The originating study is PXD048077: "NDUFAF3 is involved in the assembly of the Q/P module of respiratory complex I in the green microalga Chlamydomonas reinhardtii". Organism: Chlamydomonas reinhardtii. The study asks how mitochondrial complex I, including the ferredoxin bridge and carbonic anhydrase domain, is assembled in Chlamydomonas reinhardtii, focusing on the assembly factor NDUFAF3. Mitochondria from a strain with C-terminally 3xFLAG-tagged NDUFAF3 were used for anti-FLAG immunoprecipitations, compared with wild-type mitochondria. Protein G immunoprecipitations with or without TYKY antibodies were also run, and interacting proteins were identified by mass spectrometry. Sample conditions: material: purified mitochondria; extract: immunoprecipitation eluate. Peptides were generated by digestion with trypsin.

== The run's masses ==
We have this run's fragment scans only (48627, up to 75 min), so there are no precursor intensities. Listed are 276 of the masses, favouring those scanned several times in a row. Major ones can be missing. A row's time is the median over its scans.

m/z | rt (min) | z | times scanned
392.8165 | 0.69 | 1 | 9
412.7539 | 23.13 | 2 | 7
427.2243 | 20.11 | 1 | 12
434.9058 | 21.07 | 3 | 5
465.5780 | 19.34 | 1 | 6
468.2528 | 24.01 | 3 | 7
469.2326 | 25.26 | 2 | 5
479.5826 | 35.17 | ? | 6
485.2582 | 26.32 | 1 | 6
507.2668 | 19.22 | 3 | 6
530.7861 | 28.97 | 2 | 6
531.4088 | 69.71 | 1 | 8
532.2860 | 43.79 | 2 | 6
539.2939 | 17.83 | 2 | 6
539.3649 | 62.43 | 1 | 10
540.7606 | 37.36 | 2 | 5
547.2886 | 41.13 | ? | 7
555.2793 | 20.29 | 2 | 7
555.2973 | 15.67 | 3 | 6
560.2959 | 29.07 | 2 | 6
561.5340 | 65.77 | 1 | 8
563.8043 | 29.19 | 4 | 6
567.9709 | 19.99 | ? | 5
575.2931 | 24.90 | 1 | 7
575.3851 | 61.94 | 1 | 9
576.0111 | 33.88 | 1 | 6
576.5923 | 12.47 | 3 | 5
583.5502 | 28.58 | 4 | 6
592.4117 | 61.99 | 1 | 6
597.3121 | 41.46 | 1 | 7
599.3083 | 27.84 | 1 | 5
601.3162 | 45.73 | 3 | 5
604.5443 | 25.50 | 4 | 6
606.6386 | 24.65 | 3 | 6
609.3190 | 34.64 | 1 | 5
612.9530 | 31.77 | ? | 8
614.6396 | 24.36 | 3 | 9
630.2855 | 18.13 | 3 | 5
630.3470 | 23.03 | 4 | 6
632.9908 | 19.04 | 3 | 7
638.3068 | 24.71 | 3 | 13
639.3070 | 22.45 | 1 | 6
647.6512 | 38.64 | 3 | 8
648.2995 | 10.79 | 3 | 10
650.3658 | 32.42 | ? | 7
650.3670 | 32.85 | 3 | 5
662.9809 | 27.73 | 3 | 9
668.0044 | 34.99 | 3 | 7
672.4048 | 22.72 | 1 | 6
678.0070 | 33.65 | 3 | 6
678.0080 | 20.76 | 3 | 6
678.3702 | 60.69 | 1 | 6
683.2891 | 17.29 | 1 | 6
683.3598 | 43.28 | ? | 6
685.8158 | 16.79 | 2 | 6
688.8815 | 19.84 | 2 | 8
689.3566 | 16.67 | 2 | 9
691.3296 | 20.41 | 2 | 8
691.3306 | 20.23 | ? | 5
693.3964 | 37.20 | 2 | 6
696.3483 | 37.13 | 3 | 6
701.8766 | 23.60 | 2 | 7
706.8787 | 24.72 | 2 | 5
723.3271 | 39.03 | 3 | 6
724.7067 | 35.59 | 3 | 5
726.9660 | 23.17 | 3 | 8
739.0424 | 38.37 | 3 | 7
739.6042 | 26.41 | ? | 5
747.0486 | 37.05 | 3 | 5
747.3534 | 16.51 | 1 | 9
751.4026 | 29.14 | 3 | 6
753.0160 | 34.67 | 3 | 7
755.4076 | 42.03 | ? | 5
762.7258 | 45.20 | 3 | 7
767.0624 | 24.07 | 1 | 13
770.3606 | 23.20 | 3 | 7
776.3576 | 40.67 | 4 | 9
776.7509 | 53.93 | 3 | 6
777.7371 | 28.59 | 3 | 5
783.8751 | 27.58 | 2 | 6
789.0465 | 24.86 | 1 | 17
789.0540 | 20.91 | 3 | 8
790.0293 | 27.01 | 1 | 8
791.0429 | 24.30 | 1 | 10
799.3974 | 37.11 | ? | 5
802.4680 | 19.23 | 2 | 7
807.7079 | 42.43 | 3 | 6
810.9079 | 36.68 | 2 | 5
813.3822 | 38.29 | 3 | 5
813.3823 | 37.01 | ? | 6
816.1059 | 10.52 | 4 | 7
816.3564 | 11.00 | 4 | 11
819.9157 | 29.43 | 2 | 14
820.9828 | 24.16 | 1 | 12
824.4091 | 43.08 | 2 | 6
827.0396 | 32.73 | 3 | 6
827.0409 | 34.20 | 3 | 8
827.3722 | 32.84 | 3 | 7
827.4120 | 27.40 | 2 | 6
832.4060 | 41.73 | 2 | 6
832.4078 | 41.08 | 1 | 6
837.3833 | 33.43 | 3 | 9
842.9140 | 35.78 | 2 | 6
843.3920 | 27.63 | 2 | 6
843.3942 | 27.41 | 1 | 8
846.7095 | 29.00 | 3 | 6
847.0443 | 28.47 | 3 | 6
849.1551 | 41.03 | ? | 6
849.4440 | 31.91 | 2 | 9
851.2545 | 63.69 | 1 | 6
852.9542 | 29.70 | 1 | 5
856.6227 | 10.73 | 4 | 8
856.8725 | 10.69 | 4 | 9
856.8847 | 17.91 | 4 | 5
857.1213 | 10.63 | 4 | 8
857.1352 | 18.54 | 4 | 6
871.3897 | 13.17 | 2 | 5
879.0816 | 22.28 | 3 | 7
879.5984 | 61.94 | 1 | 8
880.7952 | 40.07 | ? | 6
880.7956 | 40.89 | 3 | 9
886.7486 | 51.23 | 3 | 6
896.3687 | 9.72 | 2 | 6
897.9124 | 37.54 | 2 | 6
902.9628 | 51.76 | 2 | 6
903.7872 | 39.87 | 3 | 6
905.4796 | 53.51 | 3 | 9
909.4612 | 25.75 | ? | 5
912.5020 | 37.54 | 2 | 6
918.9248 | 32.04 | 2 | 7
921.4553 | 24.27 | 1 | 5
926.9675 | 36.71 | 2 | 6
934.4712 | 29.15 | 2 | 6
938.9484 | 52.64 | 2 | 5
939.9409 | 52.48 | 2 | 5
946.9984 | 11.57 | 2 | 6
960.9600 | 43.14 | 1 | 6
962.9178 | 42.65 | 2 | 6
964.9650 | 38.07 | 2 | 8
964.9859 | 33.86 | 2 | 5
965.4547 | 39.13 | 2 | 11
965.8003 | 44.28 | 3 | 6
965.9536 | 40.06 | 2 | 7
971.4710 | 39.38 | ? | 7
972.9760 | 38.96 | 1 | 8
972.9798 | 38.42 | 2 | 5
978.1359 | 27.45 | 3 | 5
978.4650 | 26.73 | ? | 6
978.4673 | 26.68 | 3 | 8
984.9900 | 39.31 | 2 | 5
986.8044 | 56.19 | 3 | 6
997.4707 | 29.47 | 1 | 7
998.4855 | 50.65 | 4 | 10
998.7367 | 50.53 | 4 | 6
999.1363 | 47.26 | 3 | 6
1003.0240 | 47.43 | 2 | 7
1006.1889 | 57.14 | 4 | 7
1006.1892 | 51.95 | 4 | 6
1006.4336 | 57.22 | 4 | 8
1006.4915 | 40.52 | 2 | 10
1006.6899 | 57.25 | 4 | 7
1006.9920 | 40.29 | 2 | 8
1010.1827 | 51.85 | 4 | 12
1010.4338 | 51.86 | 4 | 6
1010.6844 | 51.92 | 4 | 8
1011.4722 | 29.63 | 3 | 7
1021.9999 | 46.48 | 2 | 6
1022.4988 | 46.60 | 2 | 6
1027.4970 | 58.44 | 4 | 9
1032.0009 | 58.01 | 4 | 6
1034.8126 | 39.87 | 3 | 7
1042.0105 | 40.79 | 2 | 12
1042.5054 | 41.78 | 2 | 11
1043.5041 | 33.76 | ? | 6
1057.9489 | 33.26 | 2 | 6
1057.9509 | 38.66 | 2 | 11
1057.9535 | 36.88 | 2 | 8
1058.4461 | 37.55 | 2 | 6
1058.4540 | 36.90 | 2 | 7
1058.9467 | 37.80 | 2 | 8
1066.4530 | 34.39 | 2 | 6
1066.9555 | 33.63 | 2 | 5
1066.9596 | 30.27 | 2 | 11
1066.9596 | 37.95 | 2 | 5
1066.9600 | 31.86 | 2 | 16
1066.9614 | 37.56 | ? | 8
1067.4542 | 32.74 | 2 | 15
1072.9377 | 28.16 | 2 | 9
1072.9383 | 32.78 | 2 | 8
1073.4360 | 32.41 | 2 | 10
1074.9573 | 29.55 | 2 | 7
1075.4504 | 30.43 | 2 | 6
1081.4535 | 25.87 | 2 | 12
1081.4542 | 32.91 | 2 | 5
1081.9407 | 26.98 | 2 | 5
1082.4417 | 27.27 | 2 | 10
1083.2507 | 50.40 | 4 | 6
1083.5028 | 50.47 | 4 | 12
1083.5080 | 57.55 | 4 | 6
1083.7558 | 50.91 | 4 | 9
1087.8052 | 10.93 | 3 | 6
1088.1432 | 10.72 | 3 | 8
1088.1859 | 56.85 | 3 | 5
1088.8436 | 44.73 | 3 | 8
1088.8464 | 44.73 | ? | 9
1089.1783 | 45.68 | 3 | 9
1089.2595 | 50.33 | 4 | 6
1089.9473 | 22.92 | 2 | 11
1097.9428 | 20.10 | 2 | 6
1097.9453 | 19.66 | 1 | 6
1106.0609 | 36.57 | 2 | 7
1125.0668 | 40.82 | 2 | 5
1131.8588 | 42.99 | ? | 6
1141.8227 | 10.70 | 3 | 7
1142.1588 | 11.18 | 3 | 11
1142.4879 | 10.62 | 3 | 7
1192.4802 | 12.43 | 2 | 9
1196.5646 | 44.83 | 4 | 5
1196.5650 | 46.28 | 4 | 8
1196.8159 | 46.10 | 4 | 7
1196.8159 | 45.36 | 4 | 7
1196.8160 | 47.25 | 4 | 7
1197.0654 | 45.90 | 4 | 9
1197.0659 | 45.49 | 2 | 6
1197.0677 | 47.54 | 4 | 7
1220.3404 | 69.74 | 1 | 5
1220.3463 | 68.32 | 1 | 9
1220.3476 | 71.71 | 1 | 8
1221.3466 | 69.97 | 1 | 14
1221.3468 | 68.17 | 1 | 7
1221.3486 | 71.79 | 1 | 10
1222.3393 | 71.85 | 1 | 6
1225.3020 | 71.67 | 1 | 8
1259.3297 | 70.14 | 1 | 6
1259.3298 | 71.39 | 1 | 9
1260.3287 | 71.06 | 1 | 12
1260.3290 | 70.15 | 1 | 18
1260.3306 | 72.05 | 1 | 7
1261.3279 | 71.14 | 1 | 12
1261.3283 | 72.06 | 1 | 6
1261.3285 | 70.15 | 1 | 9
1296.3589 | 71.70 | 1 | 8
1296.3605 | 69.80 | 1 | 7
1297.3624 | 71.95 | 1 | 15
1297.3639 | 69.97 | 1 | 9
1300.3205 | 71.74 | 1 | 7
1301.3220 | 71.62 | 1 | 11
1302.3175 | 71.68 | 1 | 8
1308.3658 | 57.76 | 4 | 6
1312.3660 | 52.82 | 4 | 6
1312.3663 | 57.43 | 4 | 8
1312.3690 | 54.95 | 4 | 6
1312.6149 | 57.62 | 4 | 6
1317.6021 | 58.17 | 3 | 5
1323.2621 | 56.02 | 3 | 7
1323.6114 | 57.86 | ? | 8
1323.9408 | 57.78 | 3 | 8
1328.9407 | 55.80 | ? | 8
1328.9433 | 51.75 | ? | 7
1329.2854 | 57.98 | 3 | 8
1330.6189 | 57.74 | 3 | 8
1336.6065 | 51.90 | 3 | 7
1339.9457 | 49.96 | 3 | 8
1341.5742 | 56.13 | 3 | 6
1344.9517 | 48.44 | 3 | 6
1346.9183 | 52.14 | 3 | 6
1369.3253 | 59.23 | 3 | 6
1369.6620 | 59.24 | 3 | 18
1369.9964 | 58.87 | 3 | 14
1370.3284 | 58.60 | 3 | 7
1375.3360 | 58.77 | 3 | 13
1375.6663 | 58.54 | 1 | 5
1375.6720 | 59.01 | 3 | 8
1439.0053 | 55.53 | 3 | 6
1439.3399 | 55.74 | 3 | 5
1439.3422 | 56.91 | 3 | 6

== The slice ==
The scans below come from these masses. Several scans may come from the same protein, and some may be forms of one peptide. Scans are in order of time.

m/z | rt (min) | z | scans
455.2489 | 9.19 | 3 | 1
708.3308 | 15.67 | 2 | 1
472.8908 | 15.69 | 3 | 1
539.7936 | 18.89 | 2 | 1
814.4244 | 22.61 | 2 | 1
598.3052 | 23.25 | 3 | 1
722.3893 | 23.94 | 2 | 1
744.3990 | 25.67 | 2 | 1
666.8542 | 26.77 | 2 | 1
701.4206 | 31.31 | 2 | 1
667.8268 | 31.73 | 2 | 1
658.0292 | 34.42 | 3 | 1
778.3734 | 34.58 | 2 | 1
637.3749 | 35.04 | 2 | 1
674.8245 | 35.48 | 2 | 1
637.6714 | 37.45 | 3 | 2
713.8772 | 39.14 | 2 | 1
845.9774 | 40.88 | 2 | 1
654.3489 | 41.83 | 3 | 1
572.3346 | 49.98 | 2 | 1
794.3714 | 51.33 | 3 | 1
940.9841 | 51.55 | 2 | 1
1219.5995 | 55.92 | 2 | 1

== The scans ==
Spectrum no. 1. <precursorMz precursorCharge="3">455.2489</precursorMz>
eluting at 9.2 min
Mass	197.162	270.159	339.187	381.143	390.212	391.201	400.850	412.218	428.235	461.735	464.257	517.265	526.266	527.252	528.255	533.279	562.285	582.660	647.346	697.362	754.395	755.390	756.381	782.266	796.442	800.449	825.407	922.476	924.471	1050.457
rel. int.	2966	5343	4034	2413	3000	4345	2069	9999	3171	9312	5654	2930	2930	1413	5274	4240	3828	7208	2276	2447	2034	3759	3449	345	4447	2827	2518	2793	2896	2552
Peak annotations:
270.159: b5++
461.735: y10++
517.265: y11-H2O++
526.266: y11++
527.252: y5
533.279: internal PAGAVH
697.362: y7
754.395: y8
825.407: y9
922.476: y10
Putative peptide: LKAEPAGAVHGGEK (probable, 90%)

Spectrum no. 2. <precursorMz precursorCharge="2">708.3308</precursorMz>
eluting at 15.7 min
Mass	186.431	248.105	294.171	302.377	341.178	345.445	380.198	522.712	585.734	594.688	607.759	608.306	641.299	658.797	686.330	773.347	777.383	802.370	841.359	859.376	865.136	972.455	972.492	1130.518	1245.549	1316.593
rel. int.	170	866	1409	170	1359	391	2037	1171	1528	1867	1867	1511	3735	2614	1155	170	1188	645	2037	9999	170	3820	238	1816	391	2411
Peak annotations:
641.299: y5
658.797: y12++
841.359: y7-H2O
859.376: y7
972.455: y8
1130.518: y10
1245.549: y11
1316.593: y12
Putative peptide: VADGTISMEEAHR (confident, 99%)

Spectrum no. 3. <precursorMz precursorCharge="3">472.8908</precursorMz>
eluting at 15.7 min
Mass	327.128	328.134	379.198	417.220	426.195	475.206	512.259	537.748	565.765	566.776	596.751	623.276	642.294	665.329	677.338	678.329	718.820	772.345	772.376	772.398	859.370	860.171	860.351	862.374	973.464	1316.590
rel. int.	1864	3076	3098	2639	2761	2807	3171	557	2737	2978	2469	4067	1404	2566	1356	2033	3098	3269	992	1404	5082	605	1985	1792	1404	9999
Peak annotations:
426.195: b5-H2O
512.259: y4
565.765: y10++
623.276: y11++
772.345: y6
859.370: y7
1316.590: y12
Putative peptide: VADGTISMEEAHR picked at isotope +1 (confident, 99%)

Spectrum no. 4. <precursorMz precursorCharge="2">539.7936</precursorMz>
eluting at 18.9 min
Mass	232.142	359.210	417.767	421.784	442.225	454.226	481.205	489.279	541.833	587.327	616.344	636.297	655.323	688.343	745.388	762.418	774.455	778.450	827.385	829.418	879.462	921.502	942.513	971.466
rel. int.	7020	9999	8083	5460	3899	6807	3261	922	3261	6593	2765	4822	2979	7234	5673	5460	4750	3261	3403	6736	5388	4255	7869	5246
Peak annotations: none made
Putative peptide: unknown

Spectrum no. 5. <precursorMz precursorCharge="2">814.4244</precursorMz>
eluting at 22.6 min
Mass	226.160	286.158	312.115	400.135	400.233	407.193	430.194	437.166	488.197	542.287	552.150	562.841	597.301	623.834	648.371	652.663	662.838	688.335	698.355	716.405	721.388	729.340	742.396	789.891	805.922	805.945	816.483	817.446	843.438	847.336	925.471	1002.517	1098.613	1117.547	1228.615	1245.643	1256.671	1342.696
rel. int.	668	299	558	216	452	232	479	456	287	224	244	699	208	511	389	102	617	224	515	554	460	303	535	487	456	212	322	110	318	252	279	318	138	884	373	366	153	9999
Peak annotations:
286.158: b2
400.233: y4
430.194: internal KDGE
662.838: y13-H2O++
721.388: y14++
805.922: precursor-NH3++
1002.517: y10
1117.547: y11
1228.615: b11
1245.643: y12
1342.696: y13
Putative peptide: WVPKDGETTLTGAPR (probable, 90%)

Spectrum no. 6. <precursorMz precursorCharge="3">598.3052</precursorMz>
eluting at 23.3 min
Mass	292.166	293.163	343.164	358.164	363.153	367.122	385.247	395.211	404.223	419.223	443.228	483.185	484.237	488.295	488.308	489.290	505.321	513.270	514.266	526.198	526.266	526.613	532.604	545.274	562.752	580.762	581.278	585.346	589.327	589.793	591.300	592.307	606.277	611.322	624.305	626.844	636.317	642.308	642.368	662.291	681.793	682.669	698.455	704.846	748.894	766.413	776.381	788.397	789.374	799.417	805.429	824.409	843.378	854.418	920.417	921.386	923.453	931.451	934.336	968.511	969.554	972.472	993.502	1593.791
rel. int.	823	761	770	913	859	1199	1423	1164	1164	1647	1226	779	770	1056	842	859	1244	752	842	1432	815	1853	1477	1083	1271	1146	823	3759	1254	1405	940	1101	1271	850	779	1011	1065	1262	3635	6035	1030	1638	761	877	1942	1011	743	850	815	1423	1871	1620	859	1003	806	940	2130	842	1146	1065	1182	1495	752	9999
Peak annotations:
488.295: y4
513.270: internal PASSGI
585.346: y5
592.307: precursor-H2O+++
642.368: y6
704.846: y13-NH3++
788.397: y7-NH3
805.429: y7
824.409: y16-NH3++
1593.791: y15
Putative peptide: QAPASSGIEFYGPNRAK (probable, 90%)

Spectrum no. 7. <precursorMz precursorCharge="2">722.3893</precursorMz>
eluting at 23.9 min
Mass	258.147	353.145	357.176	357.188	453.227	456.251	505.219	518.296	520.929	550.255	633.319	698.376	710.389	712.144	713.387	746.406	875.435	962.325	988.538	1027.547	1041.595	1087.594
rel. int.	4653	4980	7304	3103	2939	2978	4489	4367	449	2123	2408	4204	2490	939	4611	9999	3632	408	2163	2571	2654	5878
Peak annotations:
258.147: y2-H2O
357.176: b3
456.251: b4
518.296: y5
633.319: y6
698.376: b6
713.387: precursor-H2O++
746.406: y7
875.435: y8
988.538: y9
1087.594: y10
Putative peptide: LDQVIELN(deam)GGKEK (confident, 99%)

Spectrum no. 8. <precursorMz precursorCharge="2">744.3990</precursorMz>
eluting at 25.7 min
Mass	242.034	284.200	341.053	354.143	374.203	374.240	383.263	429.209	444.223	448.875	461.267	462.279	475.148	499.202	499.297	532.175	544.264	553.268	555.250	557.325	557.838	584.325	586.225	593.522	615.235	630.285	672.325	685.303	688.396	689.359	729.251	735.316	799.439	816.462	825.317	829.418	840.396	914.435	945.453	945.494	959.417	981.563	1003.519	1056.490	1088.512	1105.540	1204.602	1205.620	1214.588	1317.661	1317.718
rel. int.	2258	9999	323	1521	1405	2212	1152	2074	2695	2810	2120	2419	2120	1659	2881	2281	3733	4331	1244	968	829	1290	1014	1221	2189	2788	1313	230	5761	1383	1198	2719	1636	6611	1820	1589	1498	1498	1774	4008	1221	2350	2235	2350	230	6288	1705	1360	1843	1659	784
Peak annotations:
284.200: b3
374.240: y3
383.263: b4
461.267: y4
544.264: y9-H2O++
553.268: y9++
557.325: y5-NH3
688.396: y6
799.439: y7-NH3
816.462: y7
914.435: b8
945.494: y8
1088.512: y9-NH3
1105.540: y9
1204.602: y10
1317.661: y11
Putative peptide: AVLVC(cam)EQNISQVK (confident, 99%)

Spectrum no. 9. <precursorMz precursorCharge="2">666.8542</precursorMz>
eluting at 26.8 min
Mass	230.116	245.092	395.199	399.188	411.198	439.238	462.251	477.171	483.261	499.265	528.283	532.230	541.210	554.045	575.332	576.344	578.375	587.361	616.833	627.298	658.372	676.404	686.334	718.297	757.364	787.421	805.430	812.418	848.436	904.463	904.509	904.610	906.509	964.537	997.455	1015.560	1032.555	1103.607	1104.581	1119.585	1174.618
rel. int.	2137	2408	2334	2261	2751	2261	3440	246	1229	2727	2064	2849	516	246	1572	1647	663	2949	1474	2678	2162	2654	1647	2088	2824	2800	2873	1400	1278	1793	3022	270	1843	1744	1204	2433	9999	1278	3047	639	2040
Peak annotations:
230.116: b3
411.198: b5-H2O
462.251: y4
528.283: b6
575.332: y5
658.372: y6-H2O
787.421: y7-H2O
805.430: y7
904.509: y8
1032.555: y9
1103.607: y10
1174.618: y11
Putative peptide: TGAAQVETLDSLK (confident, 99%)

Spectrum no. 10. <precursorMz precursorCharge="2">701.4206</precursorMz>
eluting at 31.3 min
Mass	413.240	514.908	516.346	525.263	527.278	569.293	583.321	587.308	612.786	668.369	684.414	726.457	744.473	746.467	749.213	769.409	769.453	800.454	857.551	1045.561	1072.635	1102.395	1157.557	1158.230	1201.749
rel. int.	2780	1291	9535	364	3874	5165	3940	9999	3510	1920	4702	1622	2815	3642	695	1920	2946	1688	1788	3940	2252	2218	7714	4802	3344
Peak annotations:
516.346: y4
527.278: b6-H2O
726.457: y6-H2O
744.473: y6
769.409: b8-H2O
857.551: y7
Putative peptide: SIVGTSLEVIQKK (likely, 75%)

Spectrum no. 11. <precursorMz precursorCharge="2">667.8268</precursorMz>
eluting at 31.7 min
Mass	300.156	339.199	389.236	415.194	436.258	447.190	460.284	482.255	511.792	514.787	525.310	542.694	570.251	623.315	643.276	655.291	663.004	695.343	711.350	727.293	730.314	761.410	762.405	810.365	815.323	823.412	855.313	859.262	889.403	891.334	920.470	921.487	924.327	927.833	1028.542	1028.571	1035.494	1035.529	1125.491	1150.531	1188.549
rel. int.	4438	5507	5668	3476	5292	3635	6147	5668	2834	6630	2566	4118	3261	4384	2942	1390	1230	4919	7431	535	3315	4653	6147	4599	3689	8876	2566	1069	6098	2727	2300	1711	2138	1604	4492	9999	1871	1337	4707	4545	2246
Peak annotations:
300.156: b3
389.236: y3
460.284: y4
823.412: y7
920.470: y8
1035.494: y9
1150.531: y10
1188.549: b11
Putative peptide: LADDPDTFAELK (confident, 99%)

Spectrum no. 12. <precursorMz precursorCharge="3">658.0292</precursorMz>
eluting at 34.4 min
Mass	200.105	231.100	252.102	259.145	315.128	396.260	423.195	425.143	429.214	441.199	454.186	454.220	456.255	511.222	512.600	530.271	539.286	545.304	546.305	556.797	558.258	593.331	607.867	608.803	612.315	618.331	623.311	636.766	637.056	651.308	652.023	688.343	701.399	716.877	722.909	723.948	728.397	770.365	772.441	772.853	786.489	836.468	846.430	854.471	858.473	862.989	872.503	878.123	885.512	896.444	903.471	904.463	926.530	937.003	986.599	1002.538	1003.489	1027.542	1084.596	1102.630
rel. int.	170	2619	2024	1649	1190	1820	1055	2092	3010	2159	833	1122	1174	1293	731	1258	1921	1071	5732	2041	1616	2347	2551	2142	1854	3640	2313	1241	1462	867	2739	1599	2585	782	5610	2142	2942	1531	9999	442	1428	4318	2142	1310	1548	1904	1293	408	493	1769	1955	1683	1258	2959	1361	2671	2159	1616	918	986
Peak annotations:
200.105: internal GAA
259.145: y2-NH3
429.214: b5
545.304: y5
607.867: y11++
652.023: precursor-H2O+++
722.909: y13++
772.441: y14++
786.489: y7
836.468: y15++
862.989: y16-H2O++
986.599: y9
1084.596: y10-NH3
Putative peptide: TGAAQVETLDSLKLTAPTR (probable, 90%)

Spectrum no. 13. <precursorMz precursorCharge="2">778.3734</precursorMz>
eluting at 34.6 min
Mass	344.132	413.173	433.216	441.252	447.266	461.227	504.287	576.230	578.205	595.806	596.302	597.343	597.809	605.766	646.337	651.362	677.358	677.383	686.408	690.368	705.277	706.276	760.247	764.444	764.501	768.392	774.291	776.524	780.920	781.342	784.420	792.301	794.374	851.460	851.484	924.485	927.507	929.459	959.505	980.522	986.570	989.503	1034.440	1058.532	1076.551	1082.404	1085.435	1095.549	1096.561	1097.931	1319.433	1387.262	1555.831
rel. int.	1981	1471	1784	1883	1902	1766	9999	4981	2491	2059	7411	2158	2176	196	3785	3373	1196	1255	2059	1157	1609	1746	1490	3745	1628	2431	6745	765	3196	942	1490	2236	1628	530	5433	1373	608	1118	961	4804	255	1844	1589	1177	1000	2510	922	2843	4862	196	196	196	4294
Peak annotations:
447.266: y4
504.287: y5
576.230: b5
597.809: y11++
651.362: y6
705.277: b6
764.444: y7
774.291: b7-H2O
792.301: b7
851.484: y8
980.522: y9
1034.440: b9-H2O
1095.549: y10
Putative peptide: (pyro)-QSYVDESLFGGSKR (confident, 99%)

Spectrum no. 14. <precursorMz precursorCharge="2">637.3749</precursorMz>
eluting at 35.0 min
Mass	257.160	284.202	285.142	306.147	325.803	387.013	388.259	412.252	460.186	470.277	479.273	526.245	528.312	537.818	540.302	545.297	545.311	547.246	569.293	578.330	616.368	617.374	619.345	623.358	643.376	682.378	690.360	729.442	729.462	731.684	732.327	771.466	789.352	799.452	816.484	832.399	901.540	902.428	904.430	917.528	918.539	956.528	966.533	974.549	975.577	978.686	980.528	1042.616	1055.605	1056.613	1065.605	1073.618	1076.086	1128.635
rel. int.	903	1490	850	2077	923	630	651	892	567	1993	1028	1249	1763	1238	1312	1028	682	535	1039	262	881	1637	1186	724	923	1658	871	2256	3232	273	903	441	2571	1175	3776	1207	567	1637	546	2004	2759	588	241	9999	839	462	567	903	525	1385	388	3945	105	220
Peak annotations:
257.160: y2-H2O
388.259: y3
479.273: y9-NH3++
528.312: y10-H2O++
545.297: b6
616.368: y5
729.442: y6
799.452: y7-NH3
816.484: y7
917.528: y8
956.528: y9-H2O
974.549: y9
1055.605: y10-H2O
1073.618: y10
Putative peptide: SIVGTSLEVIQK (confident, 99%)

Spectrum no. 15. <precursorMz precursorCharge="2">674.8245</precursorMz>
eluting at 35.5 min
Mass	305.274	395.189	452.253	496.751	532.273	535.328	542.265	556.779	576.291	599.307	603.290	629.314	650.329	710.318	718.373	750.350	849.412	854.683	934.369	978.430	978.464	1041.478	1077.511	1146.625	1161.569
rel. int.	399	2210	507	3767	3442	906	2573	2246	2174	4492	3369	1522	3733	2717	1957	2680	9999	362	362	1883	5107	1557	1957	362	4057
Peak annotations:
532.273: y4
599.307: b6
750.350: y6
849.412: y7
978.464: y8
1041.478: b10-H2O
1077.511: y9
Putative peptide: DVGVEVSMLEDR (probable, 90%)

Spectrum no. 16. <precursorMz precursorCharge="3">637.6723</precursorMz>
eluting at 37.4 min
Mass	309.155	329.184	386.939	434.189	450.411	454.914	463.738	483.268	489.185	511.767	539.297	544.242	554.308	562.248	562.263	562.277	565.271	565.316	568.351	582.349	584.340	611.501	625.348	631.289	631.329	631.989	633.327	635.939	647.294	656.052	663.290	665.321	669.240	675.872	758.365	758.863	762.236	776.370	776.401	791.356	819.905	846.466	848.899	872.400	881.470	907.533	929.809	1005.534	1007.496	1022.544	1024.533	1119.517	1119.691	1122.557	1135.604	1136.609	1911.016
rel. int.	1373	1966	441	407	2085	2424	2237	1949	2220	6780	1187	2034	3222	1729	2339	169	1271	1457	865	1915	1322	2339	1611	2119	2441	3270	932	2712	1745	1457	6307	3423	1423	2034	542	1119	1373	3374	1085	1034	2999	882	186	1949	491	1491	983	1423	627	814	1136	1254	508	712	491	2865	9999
Peak annotations:
483.268: b4
489.185: internal TEEE
511.767: b9++
544.242: y4-H2O
562.248: y4
565.316: b5-NH3
631.989: precursor-NH3+++
663.290: y5
665.321: y11++
758.365: y6-H2O
776.370: y6
1022.544: b9
1119.517: y9
1135.604: b10
Putative peptide: QRPTVPIDDLLTEEER (probable, 90%)

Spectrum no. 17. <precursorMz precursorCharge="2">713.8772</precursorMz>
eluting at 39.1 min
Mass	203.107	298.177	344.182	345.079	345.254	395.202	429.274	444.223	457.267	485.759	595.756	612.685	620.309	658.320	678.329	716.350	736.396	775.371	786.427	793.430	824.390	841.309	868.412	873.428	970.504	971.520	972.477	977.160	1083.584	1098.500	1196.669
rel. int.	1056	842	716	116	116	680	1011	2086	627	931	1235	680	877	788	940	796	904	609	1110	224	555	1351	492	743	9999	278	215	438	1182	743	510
Peak annotations:
298.177: internal LPS
344.182: b3
429.274: a4
444.223: y3-NH3
457.267: b4
485.759: y8++
786.427: y6
970.504: y8
1083.584: y9
1196.669: y10
Putative peptide: TELLPSPEVQWK (probable, 90%)

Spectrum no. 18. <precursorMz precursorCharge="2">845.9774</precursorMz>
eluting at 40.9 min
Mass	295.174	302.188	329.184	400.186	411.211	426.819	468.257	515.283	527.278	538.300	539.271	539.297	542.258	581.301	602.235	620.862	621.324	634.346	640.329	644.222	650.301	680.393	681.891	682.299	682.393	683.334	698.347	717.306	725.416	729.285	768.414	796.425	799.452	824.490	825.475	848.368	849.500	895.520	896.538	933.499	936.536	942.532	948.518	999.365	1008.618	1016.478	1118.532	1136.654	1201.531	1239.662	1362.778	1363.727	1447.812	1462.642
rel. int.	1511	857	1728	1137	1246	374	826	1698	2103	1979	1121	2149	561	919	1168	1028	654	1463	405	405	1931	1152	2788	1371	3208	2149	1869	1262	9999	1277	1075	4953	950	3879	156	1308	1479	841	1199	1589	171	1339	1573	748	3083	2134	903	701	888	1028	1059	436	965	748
Peak annotations:
329.184: b4
515.283: y5
681.891: y13++
682.393: y13++ M+1
683.334: b7
725.416: y7
796.425: b8
824.490: y8
895.520: y9
948.518: b10-H2O
1008.618: y10
1136.654: y11
1362.778: y13
Putative peptide: SAGIPEQIAVPLPEAAK (probable, 90%)

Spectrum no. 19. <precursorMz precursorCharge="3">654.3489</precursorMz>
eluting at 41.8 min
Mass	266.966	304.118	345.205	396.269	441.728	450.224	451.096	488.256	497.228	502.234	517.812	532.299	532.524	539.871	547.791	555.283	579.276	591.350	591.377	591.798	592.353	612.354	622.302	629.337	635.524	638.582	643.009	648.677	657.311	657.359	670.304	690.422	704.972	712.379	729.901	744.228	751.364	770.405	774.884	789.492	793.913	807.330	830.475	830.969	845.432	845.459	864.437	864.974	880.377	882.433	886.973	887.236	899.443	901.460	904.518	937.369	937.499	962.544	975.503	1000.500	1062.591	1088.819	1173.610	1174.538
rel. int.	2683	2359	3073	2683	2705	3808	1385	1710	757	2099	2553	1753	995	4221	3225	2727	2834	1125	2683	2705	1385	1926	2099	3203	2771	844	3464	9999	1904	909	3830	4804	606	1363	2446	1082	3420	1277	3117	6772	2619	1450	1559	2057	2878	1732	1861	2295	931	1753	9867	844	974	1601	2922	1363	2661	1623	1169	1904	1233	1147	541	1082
Peak annotations:
304.118: b3
450.224: b9++
591.350: y5
648.677: precursor-NH3+++
657.311: b7
690.422: y6
729.901: y14++
751.364: b15++
770.405: b8
789.492: y7
864.437: b17++
882.433: b9-NH3
886.973: y17++
899.443: b9
904.518: y8
937.499: y18++
1000.500: b10
1062.591: y10
1173.610: y11-H2O
Putative peptide: STDAKPGLETGDVVMLLSK (confident, 99%)

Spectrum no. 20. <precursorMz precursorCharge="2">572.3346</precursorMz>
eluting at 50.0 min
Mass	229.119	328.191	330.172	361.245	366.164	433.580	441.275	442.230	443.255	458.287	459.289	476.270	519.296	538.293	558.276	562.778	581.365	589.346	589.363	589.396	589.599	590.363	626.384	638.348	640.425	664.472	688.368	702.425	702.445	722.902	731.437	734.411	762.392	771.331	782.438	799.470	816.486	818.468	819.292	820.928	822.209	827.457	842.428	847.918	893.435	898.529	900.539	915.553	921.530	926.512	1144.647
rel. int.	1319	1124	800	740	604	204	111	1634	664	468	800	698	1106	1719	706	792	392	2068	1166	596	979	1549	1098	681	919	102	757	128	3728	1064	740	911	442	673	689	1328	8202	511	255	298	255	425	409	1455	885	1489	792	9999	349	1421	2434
Peak annotations:
229.119: b2
328.191: b3
361.245: y3
442.230: b4
443.255: internal ILDT
458.287: y8++
476.270: y4
538.293: b5-NH3
589.363: y5
702.445: y6
799.470: y7-NH3
816.486: y7
898.529: y8-NH3
915.553: y8
Putative peptide: DIVNILDTIK (confident, 99%)

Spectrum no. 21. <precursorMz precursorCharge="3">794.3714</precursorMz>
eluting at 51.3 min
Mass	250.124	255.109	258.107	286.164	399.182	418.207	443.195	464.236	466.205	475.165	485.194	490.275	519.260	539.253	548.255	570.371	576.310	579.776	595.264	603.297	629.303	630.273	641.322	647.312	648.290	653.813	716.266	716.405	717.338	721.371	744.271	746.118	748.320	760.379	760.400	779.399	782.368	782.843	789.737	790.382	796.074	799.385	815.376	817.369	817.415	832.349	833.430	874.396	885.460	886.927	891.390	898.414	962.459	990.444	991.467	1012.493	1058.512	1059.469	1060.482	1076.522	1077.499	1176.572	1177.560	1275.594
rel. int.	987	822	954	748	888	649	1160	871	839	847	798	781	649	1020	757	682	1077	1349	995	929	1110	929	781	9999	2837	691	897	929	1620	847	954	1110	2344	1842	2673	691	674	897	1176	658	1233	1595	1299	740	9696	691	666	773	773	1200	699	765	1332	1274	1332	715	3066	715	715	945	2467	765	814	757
Peak annotations:
418.207: y3
443.195: b4-H2O
519.260: y4
603.297: y11++
629.303: y6-H2O
630.273: y6-NH3
647.312: y6
748.320: b6
760.400: y7
790.382: internal PYEWTL
817.415: y8
990.444: b8
1058.512: y10-H2O
1059.469: b9-H2O
1076.522: y10
1077.499: b9
1176.572: b10
Putative peptide: APYEWTLESVEQMGLGATENR (confident, 99%)

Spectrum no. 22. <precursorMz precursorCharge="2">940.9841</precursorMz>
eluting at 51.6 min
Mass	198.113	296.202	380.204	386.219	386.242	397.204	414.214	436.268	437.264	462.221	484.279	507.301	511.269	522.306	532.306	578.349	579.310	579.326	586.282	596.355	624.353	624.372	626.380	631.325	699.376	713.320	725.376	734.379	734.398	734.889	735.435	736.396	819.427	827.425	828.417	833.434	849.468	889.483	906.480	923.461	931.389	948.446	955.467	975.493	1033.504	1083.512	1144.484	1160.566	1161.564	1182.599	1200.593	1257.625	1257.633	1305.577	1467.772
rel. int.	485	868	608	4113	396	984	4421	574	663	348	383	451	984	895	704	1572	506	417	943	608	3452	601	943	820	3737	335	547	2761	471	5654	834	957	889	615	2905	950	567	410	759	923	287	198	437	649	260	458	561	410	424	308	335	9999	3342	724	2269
Peak annotations:
386.219: a4
414.214: b4
511.269: b5
596.355: a6
624.353: b6
699.376: y6
725.376: y13-H2O++
734.379: y13++
827.425: y14++
828.417: y7
849.468: b8
906.480: b9
975.493: y8
1160.566: y10
1161.564: y10 M+1
1182.599: b11
1257.625: y11
1467.772: y13
Putative peptide: GLGWPLPQGFEPANLER (confident, 99%)

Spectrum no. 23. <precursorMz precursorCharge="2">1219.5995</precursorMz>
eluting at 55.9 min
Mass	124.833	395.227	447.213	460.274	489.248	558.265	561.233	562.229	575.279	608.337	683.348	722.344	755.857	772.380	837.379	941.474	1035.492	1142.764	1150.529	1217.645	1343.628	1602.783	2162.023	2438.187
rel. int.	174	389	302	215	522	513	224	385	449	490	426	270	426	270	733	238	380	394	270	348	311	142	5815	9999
Compared with scan 11, this peptide measures about 1103.55 Da heavier. The peaks in common include that scan's y4, y9 and y10.
Peak annotations:
460.274: y4
575.279: b6
722.344: b7
837.379: b8
1035.492: y9
1150.529: y10
2162.023: y21
Putative peptide: LYPGGSFDPLGLADDPDTFAELK (probable, 90%)

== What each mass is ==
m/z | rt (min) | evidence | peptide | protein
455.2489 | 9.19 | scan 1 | LKAEPAGAVHGGEK | NADH:ubiquinone oxidoreductase 24 kD subunit (Q6V9B3)
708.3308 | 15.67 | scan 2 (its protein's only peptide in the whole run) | VADGTISMEEAHR | Uncharacterized protein (A8HTT6) (rests on one peptide)
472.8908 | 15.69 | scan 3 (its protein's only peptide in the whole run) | VADGTISMEEAHR picked at isotope +1 | Uncharacterized protein (A8HTT6) (rests on one peptide)
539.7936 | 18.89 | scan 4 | unlabelled | -
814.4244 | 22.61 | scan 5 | WVPKDGETTLTGAPR | NADH:ubiquinone oxidoreductase 24 kD subunit (Q6V9B3)
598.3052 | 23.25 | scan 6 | QAPASSGIEFYGPNRAK | LhcII-1.3
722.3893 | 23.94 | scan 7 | LDQVIELN(deam)GGKEK | Uncharacterized protein (A0A2K3E4T1)
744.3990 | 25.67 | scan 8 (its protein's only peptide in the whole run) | AVLVC(cam)EQNISQVK | Phosphodiesterase (A0A2K3DKM3) (rests on one peptide)
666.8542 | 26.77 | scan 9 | TGAAQVETLDSLK | CFAP45
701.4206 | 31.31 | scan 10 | SIVGTSLEVIQKK (uncertain) | Large ribosomal subunit protein eL24-related N-terminal domain-containing protein (A0A2K3DE61), if the peptide is right
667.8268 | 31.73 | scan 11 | LADDPDTFAELK | LhcII-1.3
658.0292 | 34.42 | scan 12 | TGAAQVETLDSLKLTAPTR | CFAP45
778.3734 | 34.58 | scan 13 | (pyro)-QSYVDESLFGGSKR | CFAP45
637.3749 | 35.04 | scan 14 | SIVGTSLEVIQK | Large ribosomal subunit protein eL24-related N-terminal domain-containing protein (A0A2K3DE61)
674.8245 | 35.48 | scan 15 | DVGVEVSMLEDR | Sfi1 spindle body domain-containing protein (A0A2K3DTQ9)
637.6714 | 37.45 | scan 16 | QRPTVPIDDLLTEEER | Uncharacterized protein (A8J810)
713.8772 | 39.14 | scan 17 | TELLPSPEVQWK | Uncharacterized protein (A0A2K3E4T1)
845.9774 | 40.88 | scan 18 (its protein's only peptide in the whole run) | SAGIPEQIAVPLPEAAK | ACT domain-containing protein (A0A2K3E8D8) (rests on one peptide)
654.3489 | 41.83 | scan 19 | STDAKPGLETGDVVMLLSK | Sfi1 spindle body domain-containing protein (A0A2K3DTQ9)
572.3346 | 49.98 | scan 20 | DIVNILDTIK | NADH:ubiquinone oxidoreductase 24 kD subunit (Q6V9B3)
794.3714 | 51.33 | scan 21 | APYEWTLESVEQMGLGATENR | CHLREDRAFT_24358
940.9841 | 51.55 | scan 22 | GLGWPLPQGFEPANLER | Uncharacterized protein (A8J810)
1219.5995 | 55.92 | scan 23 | LYPGGSFDPLGLADDPDTFAELK | a variant or close relative of LhcII-1.3

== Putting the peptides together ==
- Scans 1, 5 and 20: 3 peptides of NADH:ubiquinone oxidoreductase 24 kD subunit (CHLRE_10g450400v5, Q6V9B3). These scans cover residues 221-230 and 243-271 of its 282 residues.
- Scans 6, 11 and 23: 3 peptides of Chlorophyll a-b binding protein, chloroplastic (LhcII-1.3, Q93WL4) or of its close relatives.
- Scans 7 and 17: 2 peptides of Uncharacterized protein (CHLRE_01g002500v5, A0A2K3E4T1). These scans cover residues 86-97 and 123-135 of its 243 residues.
- Scans 9, 12 and 13: 3 peptides of Cilia- and flagella-associated protein 45 (CFAP45, A8I9E8). These scans cover residues 16-48 of its 501 residues.
- Scans 15 and 19: 2 peptides of Sfi1 spindle body domain-containing protein (CHLRE_04g215800v5, A0A2K3DTQ9). These scans cover residues 202-220 and 1228-1239 of its 2365 residues.
- Scans 16 and 22: 2 peptides of Uncharacterized protein (CHLRE_09g405200v5, A8J810). These scans cover residues 160-176 and 244-259 of its 277 residues.